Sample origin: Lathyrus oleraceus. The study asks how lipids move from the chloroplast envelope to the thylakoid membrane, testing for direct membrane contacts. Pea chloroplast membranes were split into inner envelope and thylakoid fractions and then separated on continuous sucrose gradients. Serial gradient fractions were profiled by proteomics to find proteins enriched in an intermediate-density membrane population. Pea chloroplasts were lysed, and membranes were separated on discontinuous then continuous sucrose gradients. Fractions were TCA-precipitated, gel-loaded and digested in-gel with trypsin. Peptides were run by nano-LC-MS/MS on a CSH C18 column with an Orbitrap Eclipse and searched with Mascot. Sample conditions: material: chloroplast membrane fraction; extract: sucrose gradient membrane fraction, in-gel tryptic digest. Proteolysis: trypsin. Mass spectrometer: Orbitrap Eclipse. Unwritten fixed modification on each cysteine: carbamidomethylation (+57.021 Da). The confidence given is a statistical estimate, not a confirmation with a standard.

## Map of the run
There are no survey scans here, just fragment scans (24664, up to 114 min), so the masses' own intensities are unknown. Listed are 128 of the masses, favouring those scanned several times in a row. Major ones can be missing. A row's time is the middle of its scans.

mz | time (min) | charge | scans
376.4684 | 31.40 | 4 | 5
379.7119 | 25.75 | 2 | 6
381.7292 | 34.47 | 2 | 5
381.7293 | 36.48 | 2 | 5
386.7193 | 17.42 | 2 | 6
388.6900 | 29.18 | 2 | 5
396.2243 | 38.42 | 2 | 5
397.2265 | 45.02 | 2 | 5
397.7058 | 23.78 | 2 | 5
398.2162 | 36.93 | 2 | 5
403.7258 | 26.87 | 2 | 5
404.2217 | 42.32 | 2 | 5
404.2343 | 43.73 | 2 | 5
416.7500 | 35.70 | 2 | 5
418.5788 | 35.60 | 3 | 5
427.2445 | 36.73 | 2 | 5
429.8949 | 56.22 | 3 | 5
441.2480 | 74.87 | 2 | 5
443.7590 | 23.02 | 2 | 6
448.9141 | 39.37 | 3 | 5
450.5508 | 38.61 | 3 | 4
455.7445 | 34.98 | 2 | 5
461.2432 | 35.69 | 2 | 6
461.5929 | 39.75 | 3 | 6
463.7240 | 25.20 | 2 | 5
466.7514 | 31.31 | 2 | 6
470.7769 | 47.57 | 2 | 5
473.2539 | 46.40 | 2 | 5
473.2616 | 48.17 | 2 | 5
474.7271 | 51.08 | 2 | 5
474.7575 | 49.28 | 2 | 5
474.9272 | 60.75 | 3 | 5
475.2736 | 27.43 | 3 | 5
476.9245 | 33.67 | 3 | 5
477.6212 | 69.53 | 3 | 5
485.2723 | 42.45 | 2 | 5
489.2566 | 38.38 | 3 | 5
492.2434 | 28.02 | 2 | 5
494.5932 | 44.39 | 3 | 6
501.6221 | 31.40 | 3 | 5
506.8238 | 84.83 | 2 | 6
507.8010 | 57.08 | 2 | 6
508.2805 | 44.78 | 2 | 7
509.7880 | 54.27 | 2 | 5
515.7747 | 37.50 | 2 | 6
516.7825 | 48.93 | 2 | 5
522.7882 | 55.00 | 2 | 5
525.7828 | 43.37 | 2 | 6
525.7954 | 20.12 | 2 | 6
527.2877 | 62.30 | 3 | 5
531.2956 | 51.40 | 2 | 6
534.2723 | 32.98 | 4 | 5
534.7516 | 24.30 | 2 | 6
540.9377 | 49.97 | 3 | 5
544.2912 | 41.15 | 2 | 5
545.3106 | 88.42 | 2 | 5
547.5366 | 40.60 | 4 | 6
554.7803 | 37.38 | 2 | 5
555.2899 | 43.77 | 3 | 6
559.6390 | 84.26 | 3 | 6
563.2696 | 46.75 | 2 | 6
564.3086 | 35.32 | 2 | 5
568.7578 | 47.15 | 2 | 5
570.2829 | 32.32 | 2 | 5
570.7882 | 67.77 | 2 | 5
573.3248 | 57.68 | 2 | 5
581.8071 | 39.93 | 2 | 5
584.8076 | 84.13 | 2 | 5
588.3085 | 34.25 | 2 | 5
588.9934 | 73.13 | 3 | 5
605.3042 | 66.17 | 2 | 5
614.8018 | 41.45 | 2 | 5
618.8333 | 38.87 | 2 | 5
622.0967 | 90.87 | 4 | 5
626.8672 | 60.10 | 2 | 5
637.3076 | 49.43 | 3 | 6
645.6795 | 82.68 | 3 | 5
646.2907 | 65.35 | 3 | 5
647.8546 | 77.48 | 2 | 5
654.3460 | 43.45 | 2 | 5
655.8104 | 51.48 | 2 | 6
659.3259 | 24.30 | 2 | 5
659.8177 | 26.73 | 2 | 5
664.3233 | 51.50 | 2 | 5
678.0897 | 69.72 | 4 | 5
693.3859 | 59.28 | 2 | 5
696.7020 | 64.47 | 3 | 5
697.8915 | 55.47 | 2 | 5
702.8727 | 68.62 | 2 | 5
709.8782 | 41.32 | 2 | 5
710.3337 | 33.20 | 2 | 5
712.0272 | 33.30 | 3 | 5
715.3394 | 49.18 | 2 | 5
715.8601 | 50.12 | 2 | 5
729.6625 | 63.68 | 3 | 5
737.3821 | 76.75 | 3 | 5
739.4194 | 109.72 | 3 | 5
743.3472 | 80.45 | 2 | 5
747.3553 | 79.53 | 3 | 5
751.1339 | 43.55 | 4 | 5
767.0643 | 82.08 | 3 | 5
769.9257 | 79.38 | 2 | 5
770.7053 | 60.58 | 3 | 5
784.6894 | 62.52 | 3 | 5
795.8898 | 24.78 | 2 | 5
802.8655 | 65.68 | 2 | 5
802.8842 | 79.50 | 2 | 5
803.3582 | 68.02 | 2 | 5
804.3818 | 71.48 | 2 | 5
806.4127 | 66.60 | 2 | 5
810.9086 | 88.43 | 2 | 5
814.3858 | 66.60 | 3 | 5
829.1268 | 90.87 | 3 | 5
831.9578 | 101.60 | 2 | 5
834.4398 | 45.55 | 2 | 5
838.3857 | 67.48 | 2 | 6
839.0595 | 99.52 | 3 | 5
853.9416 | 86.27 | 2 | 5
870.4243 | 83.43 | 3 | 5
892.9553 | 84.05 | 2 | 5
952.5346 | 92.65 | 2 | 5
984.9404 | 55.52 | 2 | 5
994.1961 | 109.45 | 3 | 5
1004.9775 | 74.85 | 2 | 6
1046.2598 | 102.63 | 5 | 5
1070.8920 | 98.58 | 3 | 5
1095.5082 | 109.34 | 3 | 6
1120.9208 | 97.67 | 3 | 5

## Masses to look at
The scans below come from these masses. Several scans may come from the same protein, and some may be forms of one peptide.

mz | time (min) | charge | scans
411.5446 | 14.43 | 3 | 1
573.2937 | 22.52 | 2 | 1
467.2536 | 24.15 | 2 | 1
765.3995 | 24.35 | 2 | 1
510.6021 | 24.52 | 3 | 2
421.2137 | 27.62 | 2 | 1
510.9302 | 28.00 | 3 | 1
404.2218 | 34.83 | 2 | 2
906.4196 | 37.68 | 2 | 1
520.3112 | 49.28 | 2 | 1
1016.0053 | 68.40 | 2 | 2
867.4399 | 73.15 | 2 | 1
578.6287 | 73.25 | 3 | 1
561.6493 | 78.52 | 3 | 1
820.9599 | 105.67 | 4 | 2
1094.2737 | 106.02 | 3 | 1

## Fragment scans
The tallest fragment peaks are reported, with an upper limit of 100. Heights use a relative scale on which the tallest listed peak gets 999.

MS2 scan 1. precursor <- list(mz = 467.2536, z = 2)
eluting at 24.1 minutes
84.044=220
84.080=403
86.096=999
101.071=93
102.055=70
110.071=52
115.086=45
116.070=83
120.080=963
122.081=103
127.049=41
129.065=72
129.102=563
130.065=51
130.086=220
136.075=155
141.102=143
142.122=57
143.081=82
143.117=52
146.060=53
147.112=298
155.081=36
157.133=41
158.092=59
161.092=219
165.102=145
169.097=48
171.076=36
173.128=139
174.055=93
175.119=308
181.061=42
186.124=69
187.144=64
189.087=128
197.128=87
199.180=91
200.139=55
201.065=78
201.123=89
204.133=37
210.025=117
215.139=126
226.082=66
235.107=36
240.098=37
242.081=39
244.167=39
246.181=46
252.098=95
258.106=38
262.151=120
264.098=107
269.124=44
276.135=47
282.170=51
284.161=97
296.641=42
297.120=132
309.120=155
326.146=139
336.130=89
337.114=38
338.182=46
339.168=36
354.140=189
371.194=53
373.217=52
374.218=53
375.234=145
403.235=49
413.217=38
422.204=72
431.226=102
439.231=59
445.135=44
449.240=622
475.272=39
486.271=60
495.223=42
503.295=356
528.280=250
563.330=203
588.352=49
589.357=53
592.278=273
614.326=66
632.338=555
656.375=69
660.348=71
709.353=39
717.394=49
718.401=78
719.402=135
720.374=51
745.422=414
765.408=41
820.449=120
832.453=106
Fragment annotation: 175.119 = y1 +R; 262.151 = y2 +S; 375.234 = y3 +I; 503.295 = y4 +Q; 632.338 = y5 +E; 745.422 = y6 +L; 373.217 = y6(2+); 832.453 = y7 +S; 189.087 = b2 +TS; 158.092 = y1-NH3; 486.271 = y4-NH3; 614.326 = y5-H2O; 171.076 = b2-H2O; 284.161 = b3-H2O; 161.092 = a2; 371.194 = internal LEQ; 84.044 = imm. E-H2O; 86.096 = imm. L/I; 101.071 = imm. Q; 102.055 = imm. E
First choice: TSLEQISR
Assignment confidence: firm
Protein: Imidazole glycerol phosphate synthase hisHF (KIW84_054929, A0A9D4WXC4)

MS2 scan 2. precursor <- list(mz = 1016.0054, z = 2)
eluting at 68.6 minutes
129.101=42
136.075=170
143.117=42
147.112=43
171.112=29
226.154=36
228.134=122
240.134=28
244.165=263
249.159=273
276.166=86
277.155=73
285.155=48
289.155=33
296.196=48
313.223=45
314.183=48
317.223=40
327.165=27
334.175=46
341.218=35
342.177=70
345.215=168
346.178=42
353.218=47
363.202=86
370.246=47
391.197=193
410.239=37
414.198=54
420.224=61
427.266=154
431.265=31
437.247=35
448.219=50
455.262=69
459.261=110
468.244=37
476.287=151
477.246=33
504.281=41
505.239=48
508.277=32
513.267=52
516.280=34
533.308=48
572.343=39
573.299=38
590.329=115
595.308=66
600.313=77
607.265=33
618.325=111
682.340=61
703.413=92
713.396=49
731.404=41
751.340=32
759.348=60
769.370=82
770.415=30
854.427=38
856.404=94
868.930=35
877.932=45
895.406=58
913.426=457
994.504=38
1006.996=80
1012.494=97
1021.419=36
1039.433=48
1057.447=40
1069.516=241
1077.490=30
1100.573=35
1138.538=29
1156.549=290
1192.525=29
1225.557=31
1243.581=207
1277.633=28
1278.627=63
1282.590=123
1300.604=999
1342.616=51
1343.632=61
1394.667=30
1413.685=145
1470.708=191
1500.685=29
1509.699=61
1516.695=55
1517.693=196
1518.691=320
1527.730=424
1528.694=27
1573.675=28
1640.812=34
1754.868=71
Fragment annotation: 147.112 = y1 +K; 244.165 = y2 +P; 345.215 = y3 +T; 508.277 = y4 +Y; 595.308 = y5 +S; 682.340 = y6 +S; 769.370 = y7 +S; 856.404 = y8 +S; 913.426 = y9 +G; 1012.494 = y10 +V; 1069.516 = y11 +G; 1156.549 = y12 +S; 1243.581 = y13 +S; 1300.604 = y14 +G; 1413.685 = y15 +I; 1470.708 = y16 +G; 1527.730 = y17 +G; 1640.812 = y18 +L; 1754.868 = y20 +GG; 877.932 = y20(2+); 277.155 = b2 +YI; 334.175 = b3 +G; 391.197 = b4 +G; 504.281 = b5 +L; 618.325 = b7 +GG; 731.404 = b8 +I; 129.101 = y1-H2O; 226.154 = y2-H2O; 1138.538 = y12-H2O; 1282.590 = y14-H2O; 868.930 = y20-H2O(2+); 600.313 = b7-H2O; 713.396 = b8-H2O; 770.415 = b9-H2O; 1100.573 = b13-H2O; 249.159 = a2; 363.202 = a4; 476.287 = a5; 590.329 = a7; 703.413 = a8; 1006.996 = p-H2O(2+); 143.117 = internal IG-CO; 171.112 = internal IG; 228.134 = internal IGG; 285.155 = internal GGLG; 341.218 = internal IGGL; 136.075 = imm. Y
First choice: YIGGLGGIGSSGVGSSSSYTPK
Assignment confidence: firm
Protein: Ftsh-like protease (ftsh11, Q6A167)
Further peaks fit a co-eluting peptide: ADLNVPLDDNQNITDDTR (2+), giving 276.166 = y2; 414.198 = b4; 513.267 = b5; 607.265 = y5; 1516.695 = y13

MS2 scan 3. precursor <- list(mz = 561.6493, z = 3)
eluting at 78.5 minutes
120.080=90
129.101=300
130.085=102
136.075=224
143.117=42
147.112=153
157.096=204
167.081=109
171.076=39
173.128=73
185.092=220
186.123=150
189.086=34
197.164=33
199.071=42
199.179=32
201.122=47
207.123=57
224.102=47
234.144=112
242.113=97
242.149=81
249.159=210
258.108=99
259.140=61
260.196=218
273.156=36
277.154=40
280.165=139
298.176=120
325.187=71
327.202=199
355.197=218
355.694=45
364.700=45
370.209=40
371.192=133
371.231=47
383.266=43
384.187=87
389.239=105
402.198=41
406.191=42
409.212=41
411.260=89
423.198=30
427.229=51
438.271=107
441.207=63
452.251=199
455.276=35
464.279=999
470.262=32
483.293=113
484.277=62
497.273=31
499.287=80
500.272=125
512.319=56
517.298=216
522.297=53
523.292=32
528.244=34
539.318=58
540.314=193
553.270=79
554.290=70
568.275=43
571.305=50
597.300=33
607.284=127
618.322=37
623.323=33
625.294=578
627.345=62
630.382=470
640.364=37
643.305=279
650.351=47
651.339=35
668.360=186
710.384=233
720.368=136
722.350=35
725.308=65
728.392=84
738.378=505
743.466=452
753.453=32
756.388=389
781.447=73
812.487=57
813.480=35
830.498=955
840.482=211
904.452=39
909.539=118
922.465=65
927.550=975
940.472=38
Fragment annotation: 147.112 = y1 +K; 260.196 = y2 +L; 389.239 = y3 +E; 517.298 = y4 +Q; 630.382 = y5 +L; 743.466 = y6 +L; 830.498 = y7 +S; 927.550 = y8 +P; 464.279 = y8(2+); 402.198 = b4; 643.305 = b7 +PSG; 756.388 = b8 +I; 427.229 = b9(2+) +P; 940.472 = b10 +S; 129.101 = y1-H2O; 130.085 = y1-NH3; 371.231 = y3-H2O; 499.287 = y4-H2O; 500.272 = y4-NH3; 812.487 = y7-H2O; 909.539 = y8-H2O; 455.276 = y8-H2O(2+); 199.071 = b2-H2O; 384.187 = b4-H2O; 568.275 = b6-H2O; 625.294 = b7-H2O; 738.378 = b8-H2O; 922.465 = b10-H2O; 189.086 = a2; 728.392 = a8; 157.096 = internal PS-CO; 167.081 = internal PS-H2O; 173.128 = internal SL-CO; 185.092 = internal PS; 186.123 = internal GK; 201.122 = internal SL; 224.102 = internal PSG-H2O; 242.113 = internal PSG; 242.149 = internal LQ; 258.108 = internal QE; 273.156 = internal SGK; 280.165 = internal IPS-H2O; 298.176 = internal IPS; 355.197 = internal PSGI; 370.209 = internal SGKP; 371.192 = internal LQE; 411.260 = internal IPSL; 452.251 = internal PSGIP; 484.277 = internal LLQE; 539.318 = internal PSLLQ; 668.360 = internal PSLLQE
First choice: ESGKPSGIPSLLQELK
Assignment confidence: firm
Protein: Ftsh-like protease (ftsh11, Q6A167)

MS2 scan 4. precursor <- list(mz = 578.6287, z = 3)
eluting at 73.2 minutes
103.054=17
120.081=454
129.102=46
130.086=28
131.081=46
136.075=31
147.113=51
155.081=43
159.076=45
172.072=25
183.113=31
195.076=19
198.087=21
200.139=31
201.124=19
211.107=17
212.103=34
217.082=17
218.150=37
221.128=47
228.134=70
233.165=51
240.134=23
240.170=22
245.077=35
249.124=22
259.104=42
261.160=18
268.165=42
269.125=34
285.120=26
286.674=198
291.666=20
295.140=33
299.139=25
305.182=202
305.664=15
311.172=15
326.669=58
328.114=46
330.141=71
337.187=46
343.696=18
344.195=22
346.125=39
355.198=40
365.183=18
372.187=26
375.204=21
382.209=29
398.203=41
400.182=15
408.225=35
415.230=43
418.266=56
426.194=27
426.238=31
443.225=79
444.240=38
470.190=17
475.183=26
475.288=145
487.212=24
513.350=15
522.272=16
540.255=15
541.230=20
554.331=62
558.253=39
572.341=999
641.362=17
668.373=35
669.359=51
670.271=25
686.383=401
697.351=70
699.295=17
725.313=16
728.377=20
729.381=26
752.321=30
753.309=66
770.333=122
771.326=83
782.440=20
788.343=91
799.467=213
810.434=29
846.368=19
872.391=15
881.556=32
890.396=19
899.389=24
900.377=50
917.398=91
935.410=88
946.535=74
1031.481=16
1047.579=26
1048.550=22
Fragment annotation: 147.113 = y1 +K; 218.150 = y2 +A; 305.182 = y3 +S; 418.266 = y4 +I; 475.288 = y5 +G; 572.341 = y6 +P; 286.674 = y6(2+); 686.383 = y7 +N; 343.696 = y7(2+); 799.467 = y8 +L; 946.535 = y9 +F; 1047.579 = y10 +T; 159.076 = b2 +AS; 330.141 = b4 +GN; 443.225 = b5 +I; 558.253 = b6 +D; 788.343 = b8 +ET; 935.410 = b9 +F; 129.102 = y1-H2O; 130.086 = y1-NH3; 200.139 = y2-H2O; 201.124 = y2-NH3; 554.331 = y6-H2O; 668.373 = y7-H2O; 669.359 = y7-NH3; 782.440 = y8-NH3; 198.087 = b3-H2O; 426.194 = b5-NH3; 541.230 = b6-NH3; 670.271 = b7-NH3; 770.333 = b8-H2O; 917.398 = b9-H2O; 131.081 = a2; 415.230 = a5; 155.081 = internal PG; 172.072 = internal GN; 212.103 = internal NP; 217.082 = internal DE-CO; 221.128 = internal TF-CO; 228.134 = internal NI; 233.165 = internal FL-CO; 245.077 = internal DE; 249.124 = internal TF; 259.104 = internal SGN; 261.160 = internal FL; 268.165 = internal PGI; 269.125 = internal NPG; 328.114 = internal DET-H2O; 346.125 = internal DET; 355.198 = internal PGIS; 372.187 = internal SGNI; 375.204 = internal FLN; 382.209 = internal LNPG; 400.182 = internal GNID; 426.238 = internal PGISA; 120.081 = imm. F
First choice: ASGNIDETFLNPGISAK
Assignment confidence: firm
Protein: Ftsh-like protease (ftsh11, Q6A167)

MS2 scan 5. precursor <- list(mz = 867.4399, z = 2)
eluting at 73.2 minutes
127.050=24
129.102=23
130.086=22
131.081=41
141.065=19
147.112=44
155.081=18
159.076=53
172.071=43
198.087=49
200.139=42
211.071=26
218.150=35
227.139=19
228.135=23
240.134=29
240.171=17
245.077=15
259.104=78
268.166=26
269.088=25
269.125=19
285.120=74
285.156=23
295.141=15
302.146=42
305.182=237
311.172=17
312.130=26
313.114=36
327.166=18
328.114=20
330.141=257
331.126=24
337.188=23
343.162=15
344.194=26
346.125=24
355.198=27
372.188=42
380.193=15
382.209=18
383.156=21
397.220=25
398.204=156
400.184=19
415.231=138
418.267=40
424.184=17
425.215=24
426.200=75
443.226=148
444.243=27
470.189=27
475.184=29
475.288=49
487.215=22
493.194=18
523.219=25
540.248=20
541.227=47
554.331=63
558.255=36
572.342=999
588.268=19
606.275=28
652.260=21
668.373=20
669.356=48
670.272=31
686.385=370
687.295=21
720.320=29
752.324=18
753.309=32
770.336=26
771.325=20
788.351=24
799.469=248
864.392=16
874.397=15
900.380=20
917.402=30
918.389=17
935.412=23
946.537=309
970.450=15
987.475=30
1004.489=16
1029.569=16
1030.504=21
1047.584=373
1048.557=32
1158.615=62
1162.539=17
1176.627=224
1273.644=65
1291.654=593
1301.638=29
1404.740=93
Same neutral mass as scan 4, at another charge and at about the same time. Shared peaks include that scan's y3, y4, y5, y6, y7, y8, y9 and y10.
Fragment annotation: 147.112 = y1 +K; 218.150 = y2 +A; 305.182 = y3 +S; 418.267 = y4 +I; 475.288 = y5 +G; 572.342 = y6 +P; 686.385 = y7 +N; 799.469 = y8 +L; 946.537 = y9 +F; 1047.584 = y10 +T; 1176.627 = y11 +E; 1291.654 = y12 +D; 1404.740 = y13 +I; 159.076 = b2 +AS; 330.141 = b4 +GN; 443.226 = b5 +I; 558.255 = b6 +D; 687.295 = b7 +E; 788.351 = b8 +T; 935.412 = b9 +F; 1162.539 = b11 +LN; 129.102 = y1-H2O; 130.086 = y1-NH3; 200.139 = y2-H2O; 554.331 = y6-H2O; 668.373 = y7-H2O; 669.356 = y7-NH3; 1029.569 = y10-H2O; 1158.615 = y11-H2O; 1273.644 = y12-H2O; 141.065 = b2-H2O; 198.087 = b3-H2O; 312.130 = b4-H2O; 313.114 = b4-NH3; 425.215 = b5-H2O; 426.200 = b5-NH3; 541.227 = b6-NH3; 670.272 = b7-NH3; 770.336 = b8-H2O; 917.402 = b9-H2O; 918.389 = b9-NH3; 131.081 = a2; 302.146 = a4; 415.231 = a5; 155.081 = internal PG; 172.071 = internal GN; 228.135 = internal NI; 245.077 = internal DE; 259.104 = internal SGN; 268.166 = internal PGI; 269.125 = internal NPG; 285.156 = internal GNI; 328.114 = internal DET-H2O; 343.162 = internal NID; 346.125 = internal DET; 355.198 = internal PGIS; 372.188 = internal SGNI; 382.209 = internal LNPG; 400.184 = internal GNID; 493.194 = internal DETF
First choice: ASGNIDETFLNPGISAK
Assignment confidence: firm
Protein: Ftsh-like protease (ftsh11, Q6A167)

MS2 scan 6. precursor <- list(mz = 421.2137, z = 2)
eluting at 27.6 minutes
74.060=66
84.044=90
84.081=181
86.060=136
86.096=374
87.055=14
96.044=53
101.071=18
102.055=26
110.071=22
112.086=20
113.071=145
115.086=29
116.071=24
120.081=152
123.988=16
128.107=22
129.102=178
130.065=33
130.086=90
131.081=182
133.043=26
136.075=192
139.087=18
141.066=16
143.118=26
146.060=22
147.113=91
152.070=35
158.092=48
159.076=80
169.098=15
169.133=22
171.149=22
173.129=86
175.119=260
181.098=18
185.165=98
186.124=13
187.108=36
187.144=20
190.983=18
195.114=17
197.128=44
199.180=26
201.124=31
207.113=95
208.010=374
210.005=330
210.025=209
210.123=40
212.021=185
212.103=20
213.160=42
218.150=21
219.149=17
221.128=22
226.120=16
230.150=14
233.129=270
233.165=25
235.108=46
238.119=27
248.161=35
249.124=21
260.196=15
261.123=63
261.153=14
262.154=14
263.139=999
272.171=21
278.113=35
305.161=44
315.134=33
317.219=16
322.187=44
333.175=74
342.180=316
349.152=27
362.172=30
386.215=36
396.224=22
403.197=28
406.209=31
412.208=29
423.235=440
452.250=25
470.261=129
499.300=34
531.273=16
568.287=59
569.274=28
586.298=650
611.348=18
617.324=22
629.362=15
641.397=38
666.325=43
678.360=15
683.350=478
Fragment annotation: 175.119 = y1 +R; 322.187 = y2 +F; 423.235 = y3 +T; 586.298 = y4 +Y; 683.350 = y5 +P; 342.180 = y5(2+); 159.076 = b2 +GT; 158.092 = y1-NH3; 305.161 = y2-NH3; 406.209 = y3-NH3; 568.287 = y4-H2O; 569.274 = y4-NH3; 666.325 = y5-NH3; 333.175 = y5-H2O(2+); 141.066 = b2-H2O; 238.119 = b3-H2O; 131.081 = a2; 412.208 = p-H2O(2+); 362.172 = internal TPY; 74.060 = imm. T; 112.086 = imm. R-NH3; 120.081 = imm. F; 136.075 = imm. Y
First choice: GTPYTFR
Assignment confidence: good
Protein: Glutamate--tRNA ligase, chloroplastic/mitochondrial (KIW84_046215, A0A9D4XNA0)

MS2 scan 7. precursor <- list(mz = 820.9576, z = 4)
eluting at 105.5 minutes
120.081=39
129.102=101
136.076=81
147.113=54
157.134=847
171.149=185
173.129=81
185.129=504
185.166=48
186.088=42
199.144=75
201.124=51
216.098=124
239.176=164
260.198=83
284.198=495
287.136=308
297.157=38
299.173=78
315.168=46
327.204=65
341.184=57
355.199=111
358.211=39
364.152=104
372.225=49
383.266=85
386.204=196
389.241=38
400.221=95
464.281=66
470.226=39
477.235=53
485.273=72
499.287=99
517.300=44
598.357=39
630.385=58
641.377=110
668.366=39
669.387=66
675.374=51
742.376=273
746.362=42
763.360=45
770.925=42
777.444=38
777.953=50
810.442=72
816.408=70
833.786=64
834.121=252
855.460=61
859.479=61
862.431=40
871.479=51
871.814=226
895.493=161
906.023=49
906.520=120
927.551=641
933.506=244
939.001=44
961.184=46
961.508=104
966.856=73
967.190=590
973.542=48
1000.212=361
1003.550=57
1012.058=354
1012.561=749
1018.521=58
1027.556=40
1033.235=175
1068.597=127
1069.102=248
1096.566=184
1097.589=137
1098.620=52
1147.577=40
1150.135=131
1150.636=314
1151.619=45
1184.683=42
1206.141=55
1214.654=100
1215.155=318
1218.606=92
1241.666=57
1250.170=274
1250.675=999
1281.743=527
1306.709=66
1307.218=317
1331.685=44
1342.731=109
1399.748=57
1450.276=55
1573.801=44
Against scan 3, this peptide measures about 1597.88 Da heavier. The peaks in common include that scan's y1, y2, y3, y4, y5, y8 and y8(2+).
Fragment annotation: 147.113 = y1 +K; 260.198 = y2 +L; 389.241 = y3 +E; 517.300 = y4 +Q; 630.385 = y5 +L; 927.551 = y8 +PSL; 464.281 = y8(2+); 1184.683 = y11 +SGI; 1281.743 = y12 +P; 641.377 = y12(2+); 777.444 = y15(2+) +SGK; 906.023 = y17(2+) +KE; 1012.058 = y19(2+) +PD; 1068.597 = y20(2+) +L; 1150.135 = y21(2+) +Y; 1214.654 = y22(2+) +E; 1250.170 = y23(2+) +A; 833.786 = y23(3+); 1306.709 = y24(2+) +I; 871.479 = y24(3+); 966.856 = y27(3+) +TNA; 185.129 = b2 +AL; 284.198 = b3 +V; 383.266 = b4 +V; 598.357 = b6 +TN; 669.387 = b7 +A; 129.102 = y1-H2O; 499.287 = y4-H2O; 1003.550 = y19-NH3(2+); 1206.141 = y22-NH3(2+); 1241.666 = b12-NH3; 855.460 = b16-H2O(2+); 157.134 = a2; 287.136 = internal TNA; 297.157 = internal VTN-H2O; 299.173 = internal NAI; 315.168 = internal VTN; 341.184 = internal PDK; 355.199 = internal PSGI; 364.152 = internal AEY; 386.204 = internal VTNA; 400.221 = internal TNAI; 470.226 = internal PDKE; 477.235 = internal IAEY; 668.366 = internal PSLLQE; 136.076 = imm. Y; 777.953 = y15(2+) 13C; 1012.561 = y19(2+) 13C; 1069.102 = y20(2+) 13C; 1150.636 = y21(2+) 13C
First choice: ALVVTNAIAEYLPDKESGKPSGIPSLLQELK
Assignment confidence: firm
Protein: Ftsh-like protease (ftsh11, Q6A167)

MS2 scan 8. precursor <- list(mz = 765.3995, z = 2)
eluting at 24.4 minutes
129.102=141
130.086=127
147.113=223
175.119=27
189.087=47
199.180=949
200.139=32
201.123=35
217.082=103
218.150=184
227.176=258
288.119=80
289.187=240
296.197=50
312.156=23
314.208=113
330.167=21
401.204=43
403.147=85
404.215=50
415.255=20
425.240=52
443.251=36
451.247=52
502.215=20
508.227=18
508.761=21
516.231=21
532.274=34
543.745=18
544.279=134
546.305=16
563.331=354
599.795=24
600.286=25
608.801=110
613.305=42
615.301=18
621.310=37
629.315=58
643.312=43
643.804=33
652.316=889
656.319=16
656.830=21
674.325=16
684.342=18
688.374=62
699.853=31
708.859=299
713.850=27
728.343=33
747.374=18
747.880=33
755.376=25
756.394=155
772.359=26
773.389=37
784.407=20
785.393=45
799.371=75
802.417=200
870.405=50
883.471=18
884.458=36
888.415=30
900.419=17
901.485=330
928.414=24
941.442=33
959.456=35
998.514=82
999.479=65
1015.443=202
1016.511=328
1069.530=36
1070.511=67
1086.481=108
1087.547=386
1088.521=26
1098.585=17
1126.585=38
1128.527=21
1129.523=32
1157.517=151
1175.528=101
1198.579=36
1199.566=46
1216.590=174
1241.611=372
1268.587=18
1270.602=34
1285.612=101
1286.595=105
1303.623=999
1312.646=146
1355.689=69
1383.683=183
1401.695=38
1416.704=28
Fragment annotation: 147.113 = y1 +K; 218.150 = y2 +A; 289.187 = y3 +A; 404.215 = y4 +D; 532.274 = y5 +Q; 688.374 = y6 +R; 802.417 = y7 +N; 901.485 = y8 +V; 451.247 = y8(2+); 1016.511 = y9 +D; 508.761 = y9(2+); 1087.547 = y10 +A; 544.279 = y10(2+); 1216.590 = y11 +E; 608.801 = y11(2+); 1303.623 = y12 +S; 652.316 = y12(2+); 1416.704 = y13 +I; 708.859 = y13(2+); 227.176 = b2 +LI; 314.208 = b3 +S; 443.251 = b4 +E; 629.315 = b6 +AD; 1126.585 = b10; 1241.611 = b11 +D; 621.310 = b11(2+); 1312.646 = b12 +A; 656.830 = b12(2+); 1383.683 = b13 +A; 129.102 = y1-H2O; 130.086 = y1-NH3; 200.139 = y2-H2O; 201.123 = y2-NH3; 784.407 = y7-H2O; 785.393 = y7-NH3; 883.471 = y8-H2O; 884.458 = y8-NH3; 999.479 = y9-NH3; 1069.530 = y10-H2O; 1198.579 = y11-H2O; 1199.566 = y11-NH3; 599.795 = y11-H2O(2+); 600.286 = y11-NH3(2+); 1285.612 = y12-H2O; 1286.595 = y12-NH3; 643.312 = y12-H2O(2+); 643.804 = y12-NH3(2+); 699.853 = y13-H2O(2+); 296.197 = b3-H2O; 425.240 = b4-H2O; 199.180 = a2; 415.255 = a4; 1098.585 = a10; 1355.689 = a13; 756.394 = p-H2O(2+); 189.087 = internal SE-CO; 217.082 = internal SE; 288.119 = internal SEA; 312.156 = internal ISE-H2O; 330.167 = internal ISE; 401.204 = internal ISEA; 403.147 = internal SEAD
First choice: LISEADVNRQDAAK
Assignment confidence: firm
Protein: Ftsh-like protease (ftsh11, Q6A167)

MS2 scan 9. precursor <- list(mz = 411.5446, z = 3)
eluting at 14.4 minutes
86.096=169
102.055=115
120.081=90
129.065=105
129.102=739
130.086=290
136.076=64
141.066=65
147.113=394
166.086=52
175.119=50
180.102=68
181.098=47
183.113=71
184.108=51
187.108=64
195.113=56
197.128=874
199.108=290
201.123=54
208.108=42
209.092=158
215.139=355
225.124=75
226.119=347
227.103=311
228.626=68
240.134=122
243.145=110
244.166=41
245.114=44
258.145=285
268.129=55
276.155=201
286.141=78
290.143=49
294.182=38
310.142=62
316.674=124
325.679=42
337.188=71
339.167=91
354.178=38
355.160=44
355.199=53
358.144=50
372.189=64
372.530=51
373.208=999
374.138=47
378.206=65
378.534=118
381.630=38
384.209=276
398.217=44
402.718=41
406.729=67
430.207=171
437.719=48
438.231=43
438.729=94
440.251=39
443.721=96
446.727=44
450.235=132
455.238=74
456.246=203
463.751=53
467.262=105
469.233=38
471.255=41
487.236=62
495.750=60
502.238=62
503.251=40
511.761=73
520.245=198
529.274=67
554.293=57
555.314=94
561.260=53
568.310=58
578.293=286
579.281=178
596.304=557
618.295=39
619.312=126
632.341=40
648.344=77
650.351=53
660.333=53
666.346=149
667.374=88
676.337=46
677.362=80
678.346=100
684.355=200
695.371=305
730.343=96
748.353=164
Fragment annotation: 147.113 = y1 +K; 276.155 = y2 +E; 373.208 = y3 +P; 187.108 = y3(2+); 520.245 = y4 +M[Oxidation]; 619.312 = y5 +V; 748.353 = y6 +E; 438.729 = y7(2+) +K; 495.750 = y8(2+) +N; 129.102 = y1-H2O; 130.086 = y1-NH3; 258.145 = y2-H2O; 355.199 = y3-H2O; 456.246 = y4-CH4SO; 502.238 = y4-H2O; 555.314 = y5-CH4SO; 684.355 = y6-CH4SO; 730.343 = y6-H2O; 406.729 = y7-CH4SO(2+); 463.751 = y8-CH4SO(2+); 487.236 = y8-NH3(2+); 225.124 = b2-H2O; 339.167 = b3-H2O; 467.262 = b4-H2O; 596.304 = b5-H2O; 695.371 = b6-H2O; 102.055 = a1; 215.139 = a2; 354.178 = internal NKE-H2O; 372.189 = internal NKE; 374.138 = internal M[Oxidation]PE; 471.255 = internal NKEV; 86.096 = imm. L/I
First choice: ELNKEVM[Oxidation]PEK
Assignment confidence: firm
Protein: Ftsh-like protease (ftsh11, Q6A167)
Further peaks fit a co-eluting peptide: RGTDVFK (2+), giving 294.182 = y2; 430.207 = b4; 529.274 = b5; 666.346 = y6; 676.337 = b6

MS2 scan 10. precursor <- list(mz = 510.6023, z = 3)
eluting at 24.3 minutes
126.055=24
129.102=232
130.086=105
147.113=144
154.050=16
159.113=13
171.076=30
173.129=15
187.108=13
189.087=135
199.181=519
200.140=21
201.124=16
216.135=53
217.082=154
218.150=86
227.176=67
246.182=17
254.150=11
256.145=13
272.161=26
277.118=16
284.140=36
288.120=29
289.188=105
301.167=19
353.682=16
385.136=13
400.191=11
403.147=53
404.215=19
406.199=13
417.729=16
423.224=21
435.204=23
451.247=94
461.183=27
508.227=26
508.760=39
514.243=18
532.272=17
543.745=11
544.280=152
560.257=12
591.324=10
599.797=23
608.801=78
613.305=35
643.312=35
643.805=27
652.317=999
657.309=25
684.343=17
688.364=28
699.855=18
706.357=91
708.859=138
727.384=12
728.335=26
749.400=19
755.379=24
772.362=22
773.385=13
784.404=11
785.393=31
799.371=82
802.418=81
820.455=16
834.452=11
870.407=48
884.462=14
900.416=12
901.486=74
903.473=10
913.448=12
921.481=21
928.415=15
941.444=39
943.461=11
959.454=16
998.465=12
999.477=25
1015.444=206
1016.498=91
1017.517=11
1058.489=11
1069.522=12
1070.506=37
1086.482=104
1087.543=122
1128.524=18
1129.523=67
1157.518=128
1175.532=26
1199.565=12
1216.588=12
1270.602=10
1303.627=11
Same neutral mass as scan 8, at another charge and at about the same time. The peaks in common include scan 8's y9(2+), y10, y10(2+), y11, y11(2+), y12, y12(2+) and y13(2+).
Fragment annotation: 147.113 = y1 +K; 218.150 = y2 +A; 289.188 = y3 +A; 404.215 = y4 +D; 532.272 = y5 +Q; 802.418 = y7 +NR; 901.486 = y8 +V; 451.247 = y8(2+); 508.760 = y9(2+) +D; 1087.543 = y10 +A; 544.280 = y10(2+); 1216.588 = y11 +E; 608.801 = y11(2+); 1303.627 = y12 +S; 652.317 = y12(2+); 708.859 = y13(2+) +I; 227.176 = b2 +LI; 129.102 = y1-H2O; 130.086 = y1-NH3; 200.140 = y2-H2O; 201.124 = y2-NH3; 272.161 = y3-NH3; 784.404 = y7-H2O; 785.393 = y7-NH3; 884.462 = y8-NH3; 1199.565 = y11-NH3; 599.797 = y11-H2O(2+); 643.312 = y12-H2O(2+); 643.805 = y12-NH3(2+); 699.855 = y13-H2O(2+); 199.181 = a2; 189.087 = internal SE-CO; 217.082 = internal SE; 288.120 = internal SEA; 403.147 = internal SEAD
First choice: LISEADVNRQDAAK
Assignment confidence: firm
Protein: Ftsh-like protease (ftsh11, Q6A167)

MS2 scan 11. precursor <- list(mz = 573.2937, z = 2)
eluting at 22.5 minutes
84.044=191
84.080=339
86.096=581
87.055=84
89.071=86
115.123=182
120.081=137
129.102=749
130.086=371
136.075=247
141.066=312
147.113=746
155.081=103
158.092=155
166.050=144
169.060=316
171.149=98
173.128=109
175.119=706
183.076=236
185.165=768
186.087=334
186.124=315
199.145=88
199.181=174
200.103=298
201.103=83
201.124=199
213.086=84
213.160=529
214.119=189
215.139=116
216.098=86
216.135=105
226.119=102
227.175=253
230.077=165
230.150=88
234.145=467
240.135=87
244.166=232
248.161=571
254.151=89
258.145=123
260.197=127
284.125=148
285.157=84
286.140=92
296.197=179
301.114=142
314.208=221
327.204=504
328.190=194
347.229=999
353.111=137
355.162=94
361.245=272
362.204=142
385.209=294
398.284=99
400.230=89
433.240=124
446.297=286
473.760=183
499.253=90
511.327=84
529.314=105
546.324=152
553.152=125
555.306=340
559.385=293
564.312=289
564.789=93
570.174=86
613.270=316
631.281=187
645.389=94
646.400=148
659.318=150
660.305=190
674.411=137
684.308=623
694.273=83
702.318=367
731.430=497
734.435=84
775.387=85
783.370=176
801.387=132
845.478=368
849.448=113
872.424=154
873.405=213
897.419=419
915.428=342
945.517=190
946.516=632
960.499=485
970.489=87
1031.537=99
Fragment annotation: 147.113 = y1 +K; 248.161 = y2 +T; 347.229 = y3 +V; 446.297 = y4 +V; 559.385 = y5 +L; 674.411 = y6 +D; 731.430 = y7 +G; 845.478 = y8 +N; 960.499 = y9 +D; 186.087 = b2 +AN; 301.114 = b3 +D; 129.102 = y1-H2O; 130.086 = y1-NH3; 230.150 = y2-H2O; 169.060 = b2-NH3; 570.174 = b6-NH3; 158.092 = a2; 286.140 = internal GDL; 385.209 = internal GDLV; 84.080 = imm. K-NH3; 86.096 = imm. L/I; 87.055 = imm. N
First choice: ANDNGDLVVTK
Assignment confidence: firm
Protein: Imidazole glycerol phosphate synthase hisHF (KIW84_054929, A0A9D4WXC4)

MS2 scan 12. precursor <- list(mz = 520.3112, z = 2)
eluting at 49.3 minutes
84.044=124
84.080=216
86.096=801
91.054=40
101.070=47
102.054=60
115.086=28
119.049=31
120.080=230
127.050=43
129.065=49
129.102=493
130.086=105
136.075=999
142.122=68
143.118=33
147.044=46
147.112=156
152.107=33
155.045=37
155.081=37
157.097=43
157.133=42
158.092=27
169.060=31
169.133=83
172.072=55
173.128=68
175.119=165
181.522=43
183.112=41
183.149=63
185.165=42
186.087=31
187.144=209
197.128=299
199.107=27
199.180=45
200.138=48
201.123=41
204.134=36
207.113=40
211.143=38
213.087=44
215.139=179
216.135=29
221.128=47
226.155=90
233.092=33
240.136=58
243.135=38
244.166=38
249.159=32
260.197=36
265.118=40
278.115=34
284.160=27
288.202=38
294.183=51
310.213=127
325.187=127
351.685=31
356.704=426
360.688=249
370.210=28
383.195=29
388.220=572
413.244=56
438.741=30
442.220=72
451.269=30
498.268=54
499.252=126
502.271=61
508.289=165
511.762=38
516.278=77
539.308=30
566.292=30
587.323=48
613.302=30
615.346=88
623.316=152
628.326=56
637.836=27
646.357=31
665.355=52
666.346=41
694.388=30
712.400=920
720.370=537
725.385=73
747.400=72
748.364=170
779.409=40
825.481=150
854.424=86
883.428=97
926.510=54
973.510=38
Fragment annotation: 147.112 = y1 +K; 388.220 = y4 +PGS; 516.278 = y5 +Q; 615.346 = y6 +V; 712.400 = y7 +P; 356.704 = y7(2+); 825.481 = y8 +L; 413.244 = y8(2+); 215.139 = b2 +LT; 129.102 = y1-H2O; 130.086 = y1-NH3; 216.135 = y2-H2O; 370.210 = y4-H2O; 498.268 = y5-H2O; 499.252 = y5-NH3; 694.388 = y7-H2O; 197.128 = b2-H2O; 310.213 = b3-H2O; 187.144 = a2; 325.187 = internal PVQ; 566.292 = internal PVQPGS; 84.044 = imm. Q-NH3; 84.080 = imm. K-NH3; 86.096 = imm. L/I; 101.070 = imm. Q
First choice: LTLPVQPGSK
Assignment confidence: firm
Protein: 3-oxo-5-alpha-steroid 4-dehydrogenase C-terminal domain-containing protein (KIW84_020726, A0A9D4Y6G0)
Further peaks fit a co-eluting peptide: GVYPDGLYR (2+), giving 157.097 = b2; 175.119 = y1; 451.269 = y3; 508.289 = y4; 623.316 = y5; 720.370 = y6; 883.428 = y7

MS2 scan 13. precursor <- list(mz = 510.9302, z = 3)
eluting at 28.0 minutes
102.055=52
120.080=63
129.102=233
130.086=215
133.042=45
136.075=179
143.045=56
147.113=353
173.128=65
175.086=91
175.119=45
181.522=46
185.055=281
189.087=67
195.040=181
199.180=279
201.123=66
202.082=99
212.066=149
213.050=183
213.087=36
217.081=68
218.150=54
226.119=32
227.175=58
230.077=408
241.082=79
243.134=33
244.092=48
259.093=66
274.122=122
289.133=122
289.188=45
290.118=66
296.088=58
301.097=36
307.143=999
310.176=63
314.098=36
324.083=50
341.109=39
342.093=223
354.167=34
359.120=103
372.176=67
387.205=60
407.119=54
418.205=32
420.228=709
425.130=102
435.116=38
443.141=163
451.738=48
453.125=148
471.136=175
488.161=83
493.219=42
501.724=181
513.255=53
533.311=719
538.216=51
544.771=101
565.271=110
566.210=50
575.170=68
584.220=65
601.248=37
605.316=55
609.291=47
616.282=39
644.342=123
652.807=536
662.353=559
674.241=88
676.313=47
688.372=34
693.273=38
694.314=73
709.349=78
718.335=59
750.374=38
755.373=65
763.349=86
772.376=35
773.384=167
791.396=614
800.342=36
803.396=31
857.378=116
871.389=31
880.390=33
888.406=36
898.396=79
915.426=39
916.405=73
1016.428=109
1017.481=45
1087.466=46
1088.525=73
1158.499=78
Relative to scan 10, this peptide measures about 0.98 Da heavier. Recurring here: that scan's b2, y1, y2 and y3. Shifted by that mass, divided by the ion's charge: scan 10's y7 to 803.396, y8(2+) to 451.738, y10 to 1088.525, y10(2+) to 544.771, y11(2+) to 609.291.
Fragment annotation: 147.113 = y1 +K; 218.150 = y2 +A; 289.188 = y3 +A; 688.372 = y6 +RQD; 803.396 = y7 +N[Deamidated]; 451.738 = y8(2+) +V; 1088.525 = y10 +AD; 544.771 = y10(2+); 609.291 = y11(2+) +E; 652.807 = y12(2+) +S; 709.349 = y13(2+) +I; 227.175 = b2 +LI; 129.102 = y1-H2O; 130.086 = y1-NH3; 201.123 = y2-NH3; 199.180 = a2; 102.055 = imm. E
First choice: LISEADVN[Deamidated]RQDAAK
Assignment confidence: good
Runners-up: LISEADVNRQ[Deamidated]DAAK [speculative]
Localization is not certain.
Protein: Ftsh-like protease (ftsh11, Q6A167)

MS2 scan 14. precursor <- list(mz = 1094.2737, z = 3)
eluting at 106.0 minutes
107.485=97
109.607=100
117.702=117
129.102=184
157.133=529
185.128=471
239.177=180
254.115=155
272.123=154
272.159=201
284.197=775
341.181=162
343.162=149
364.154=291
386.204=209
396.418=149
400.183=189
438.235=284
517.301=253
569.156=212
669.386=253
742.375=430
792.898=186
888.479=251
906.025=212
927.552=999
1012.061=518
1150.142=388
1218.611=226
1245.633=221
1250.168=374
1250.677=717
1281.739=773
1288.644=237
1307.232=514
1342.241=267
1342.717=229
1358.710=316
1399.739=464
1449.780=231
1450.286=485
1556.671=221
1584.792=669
Same neutral mass as scan 7, in a different charge state. Recurring here: that scan's b7, y4, y8, y12, y17(2+), y19(2+), y21(2+) and y23(2+).
Fragment annotation: 517.301 = y4; 927.552 = y8; 1281.739 = y12; 906.025 = y17(2+); 1012.061 = y19(2+) +PD; 1150.142 = y21(2+) +YL; 1250.168 = y23(2+) +AE; 1342.241 = y25(2+) +AI; 1449.780 = y27(2+) +TN; 185.128 = b2 +AL; 284.197 = b3 +V; 669.386 = b7; 129.102 = y1-H2O; 157.133 = a2; 341.181 = internal PDK; 386.204 = internal VTNA; 1250.677 = y23(2+) 13C; 1450.286 = y27(2+) 13C
First choice: ALVVTNAIAEYLPDKESGKPSGIPSLLQELK
Assignment confidence: good
Protein: Ftsh-like protease (ftsh11, Q6A167)

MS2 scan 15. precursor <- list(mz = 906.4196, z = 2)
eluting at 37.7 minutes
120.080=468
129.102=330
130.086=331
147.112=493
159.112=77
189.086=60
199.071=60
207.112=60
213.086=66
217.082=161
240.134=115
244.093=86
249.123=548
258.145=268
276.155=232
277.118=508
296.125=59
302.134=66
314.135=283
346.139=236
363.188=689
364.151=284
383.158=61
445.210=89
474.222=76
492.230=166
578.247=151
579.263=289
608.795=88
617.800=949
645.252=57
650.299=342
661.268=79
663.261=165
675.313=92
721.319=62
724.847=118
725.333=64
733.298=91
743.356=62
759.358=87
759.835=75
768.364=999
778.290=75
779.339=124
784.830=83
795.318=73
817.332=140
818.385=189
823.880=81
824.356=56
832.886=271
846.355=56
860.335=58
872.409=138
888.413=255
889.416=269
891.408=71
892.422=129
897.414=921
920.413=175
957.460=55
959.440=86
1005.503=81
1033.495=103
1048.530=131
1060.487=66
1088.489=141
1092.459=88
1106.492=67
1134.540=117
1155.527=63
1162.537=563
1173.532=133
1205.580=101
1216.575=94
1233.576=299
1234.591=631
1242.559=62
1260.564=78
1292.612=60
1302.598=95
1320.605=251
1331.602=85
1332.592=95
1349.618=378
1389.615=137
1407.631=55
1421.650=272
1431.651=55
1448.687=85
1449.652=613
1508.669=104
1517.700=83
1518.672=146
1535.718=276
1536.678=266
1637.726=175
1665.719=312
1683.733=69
Fragment annotation: 147.112 = y1 +K; 276.155 = y2 +E; 363.188 = y3 +S; 492.230 = y4 +E; 579.263 = y5 +S; 650.299 = y6 +A; 779.339 = y7 +E; 892.422 = y8 +L; 1048.530 = y9 +R; 1234.591 = y11 +GE; 617.800 = y11(2+); 1349.618 = y12 +D; 675.313 = y12(2+); 1448.687 = y13 +V; 724.847 = y13(2+); 1535.718 = y14 +S; 768.364 = y14(2+); 832.886 = y15(2+) +E; 277.118 = b2 +FE; 364.151 = b3 +S; 578.247 = b5 +VD; 920.413 = b8 +GER; 1033.495 = b9 +L; 1162.537 = b10 +E; 1233.576 = b11 +A; 1320.605 = b12 +S; 1449.652 = b13 +E; 725.333 = b13(2+); 1536.678 = b14 +S; 1665.719 = b15 +E; 129.102 = y1-H2O; 130.086 = y1-NH3; 258.145 = y2-H2O; 474.222 = y4-H2O; 1216.575 = y11-H2O; 608.795 = y11-H2O(2+); 1331.602 = y12-H2O; 1332.592 = y12-NH3; 1517.700 = y14-H2O; 759.358 = y14-H2O(2+); 823.880 = y15-H2O(2+); 346.139 = b3-H2O; 445.210 = b4-H2O; 1302.598 = b12-H2O; 1431.651 = b13-H2O; 1518.672 = b14-H2O; 759.835 = b14-H2O(2+); 824.356 = b15-H2O(2+); 249.123 = a2; 1005.503 = a9; 1134.540 = a10; 1205.580 = a11; 1292.612 = a12; 1421.650 = a13; 1637.726 = a15; 897.414 = p-H2O(2+); 189.086 = internal ES-CO; 199.071 = internal ES-H2O; 217.082 = internal ES; 302.134 = internal SVD; 120.080 = imm. F
First choice: FESVDGERLEASESEK
Assignment confidence: firm
Protein: Ftsh-like protease (ftsh11, Q6A167)

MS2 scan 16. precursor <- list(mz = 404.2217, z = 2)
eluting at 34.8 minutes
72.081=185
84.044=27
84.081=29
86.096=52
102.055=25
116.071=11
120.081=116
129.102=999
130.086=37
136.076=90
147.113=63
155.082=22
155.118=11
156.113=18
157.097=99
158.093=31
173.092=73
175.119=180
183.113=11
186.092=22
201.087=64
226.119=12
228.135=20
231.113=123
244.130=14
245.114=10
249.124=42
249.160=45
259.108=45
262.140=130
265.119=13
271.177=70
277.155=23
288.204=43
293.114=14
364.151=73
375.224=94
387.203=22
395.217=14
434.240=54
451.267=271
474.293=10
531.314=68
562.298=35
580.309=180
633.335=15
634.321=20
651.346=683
Fragment annotation: 175.119 = y1 +R; 288.204 = y2 +L; 451.267 = y3 +Y; 580.309 = y4 +E; 651.346 = y5 +A; 157.097 = b2 +GV; 228.135 = b3 +A; 158.093 = y1-NH3; 271.177 = y2-NH3; 434.240 = y3-NH3; 562.298 = y4-H2O; 634.321 = y5-NH3; 129.102 = a2; 395.217 = p-H2O(2+); 173.092 = internal AE-CO; 201.087 = internal AE; 249.160 = internal YL-CO; 265.119 = internal EY-CO; 277.155 = internal YL; 293.114 = internal EY; 364.151 = internal AEY; 72.081 = imm. V; 84.044 = imm. E-H2O; 86.096 = imm. L/I; 102.055 = imm. E; 136.076 = imm. Y
First choice: GVAEYLR
Assignment confidence: firm
Protein: Ftsh-like protease (ftsh11, Q6A167)

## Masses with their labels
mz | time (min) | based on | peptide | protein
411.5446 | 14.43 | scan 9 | ELNKEVM[Oxidation]PEK | ftsh11
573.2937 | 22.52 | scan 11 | ANDNGDLVVTK | Imidazole glycerol phosphate synthase hisHF (A0A9D4WXC4)
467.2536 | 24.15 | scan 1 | TSLEQISR | Imidazole glycerol phosphate synthase hisHF (A0A9D4WXC4)
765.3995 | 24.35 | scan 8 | LISEADVNRQDAAK | ftsh11
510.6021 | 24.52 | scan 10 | LISEADVNRQDAAK | ftsh11
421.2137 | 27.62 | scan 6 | GTPYTFR | Glutamate--tRNA ligase, chloroplastic/mitochondrial (A0A9D4XNA0)
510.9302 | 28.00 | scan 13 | LISEADVN[Deamidated]RQDAAK (site uncertain) | ftsh11
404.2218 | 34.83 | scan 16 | GVAEYLR | ftsh11
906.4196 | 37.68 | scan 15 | FESVDGERLEASESEK | ftsh11
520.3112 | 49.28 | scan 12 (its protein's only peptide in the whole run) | LTLPVQPGSK | 3-oxo-5-alpha-steroid 4-dehydrogenase C-terminal domain-containing protein (A0A9D4Y6G0) (rests on one peptide)
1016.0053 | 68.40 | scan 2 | YIGGLGGIGSSGVGSSSSYTPK | ftsh11
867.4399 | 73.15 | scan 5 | ASGNIDETFLNPGISAK | ftsh11
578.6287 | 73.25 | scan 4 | ASGNIDETFLNPGISAK | ftsh11
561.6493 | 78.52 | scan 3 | ESGKPSGIPSLLQELK | ftsh11
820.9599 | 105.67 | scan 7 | ALVVTNAIAEYLPDKESGKPSGIPSLLQELK | ftsh11
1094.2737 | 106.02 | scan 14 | ALVVTNAIAEYLPDKESGKPSGIPSLLQELK | ftsh11

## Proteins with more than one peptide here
- Scans 1 and 11: 2 peptides of Imidazole glycerol phosphate synthase hisHF (KIW84_054929, A0A9D4WXC4). These scans cover residues 280-290 and 416-423 of its 580 residues.
- Scans 2, 3, 4, 5, 7, 8, 9, 10, 13, 14, 15 and 16: 8 peptides of Ftsh-like protease (ftsh11, Q6A167). These scans cover residues 97-112, 157-170, 201-238, 241-257 and 303-334 of its 786 residues.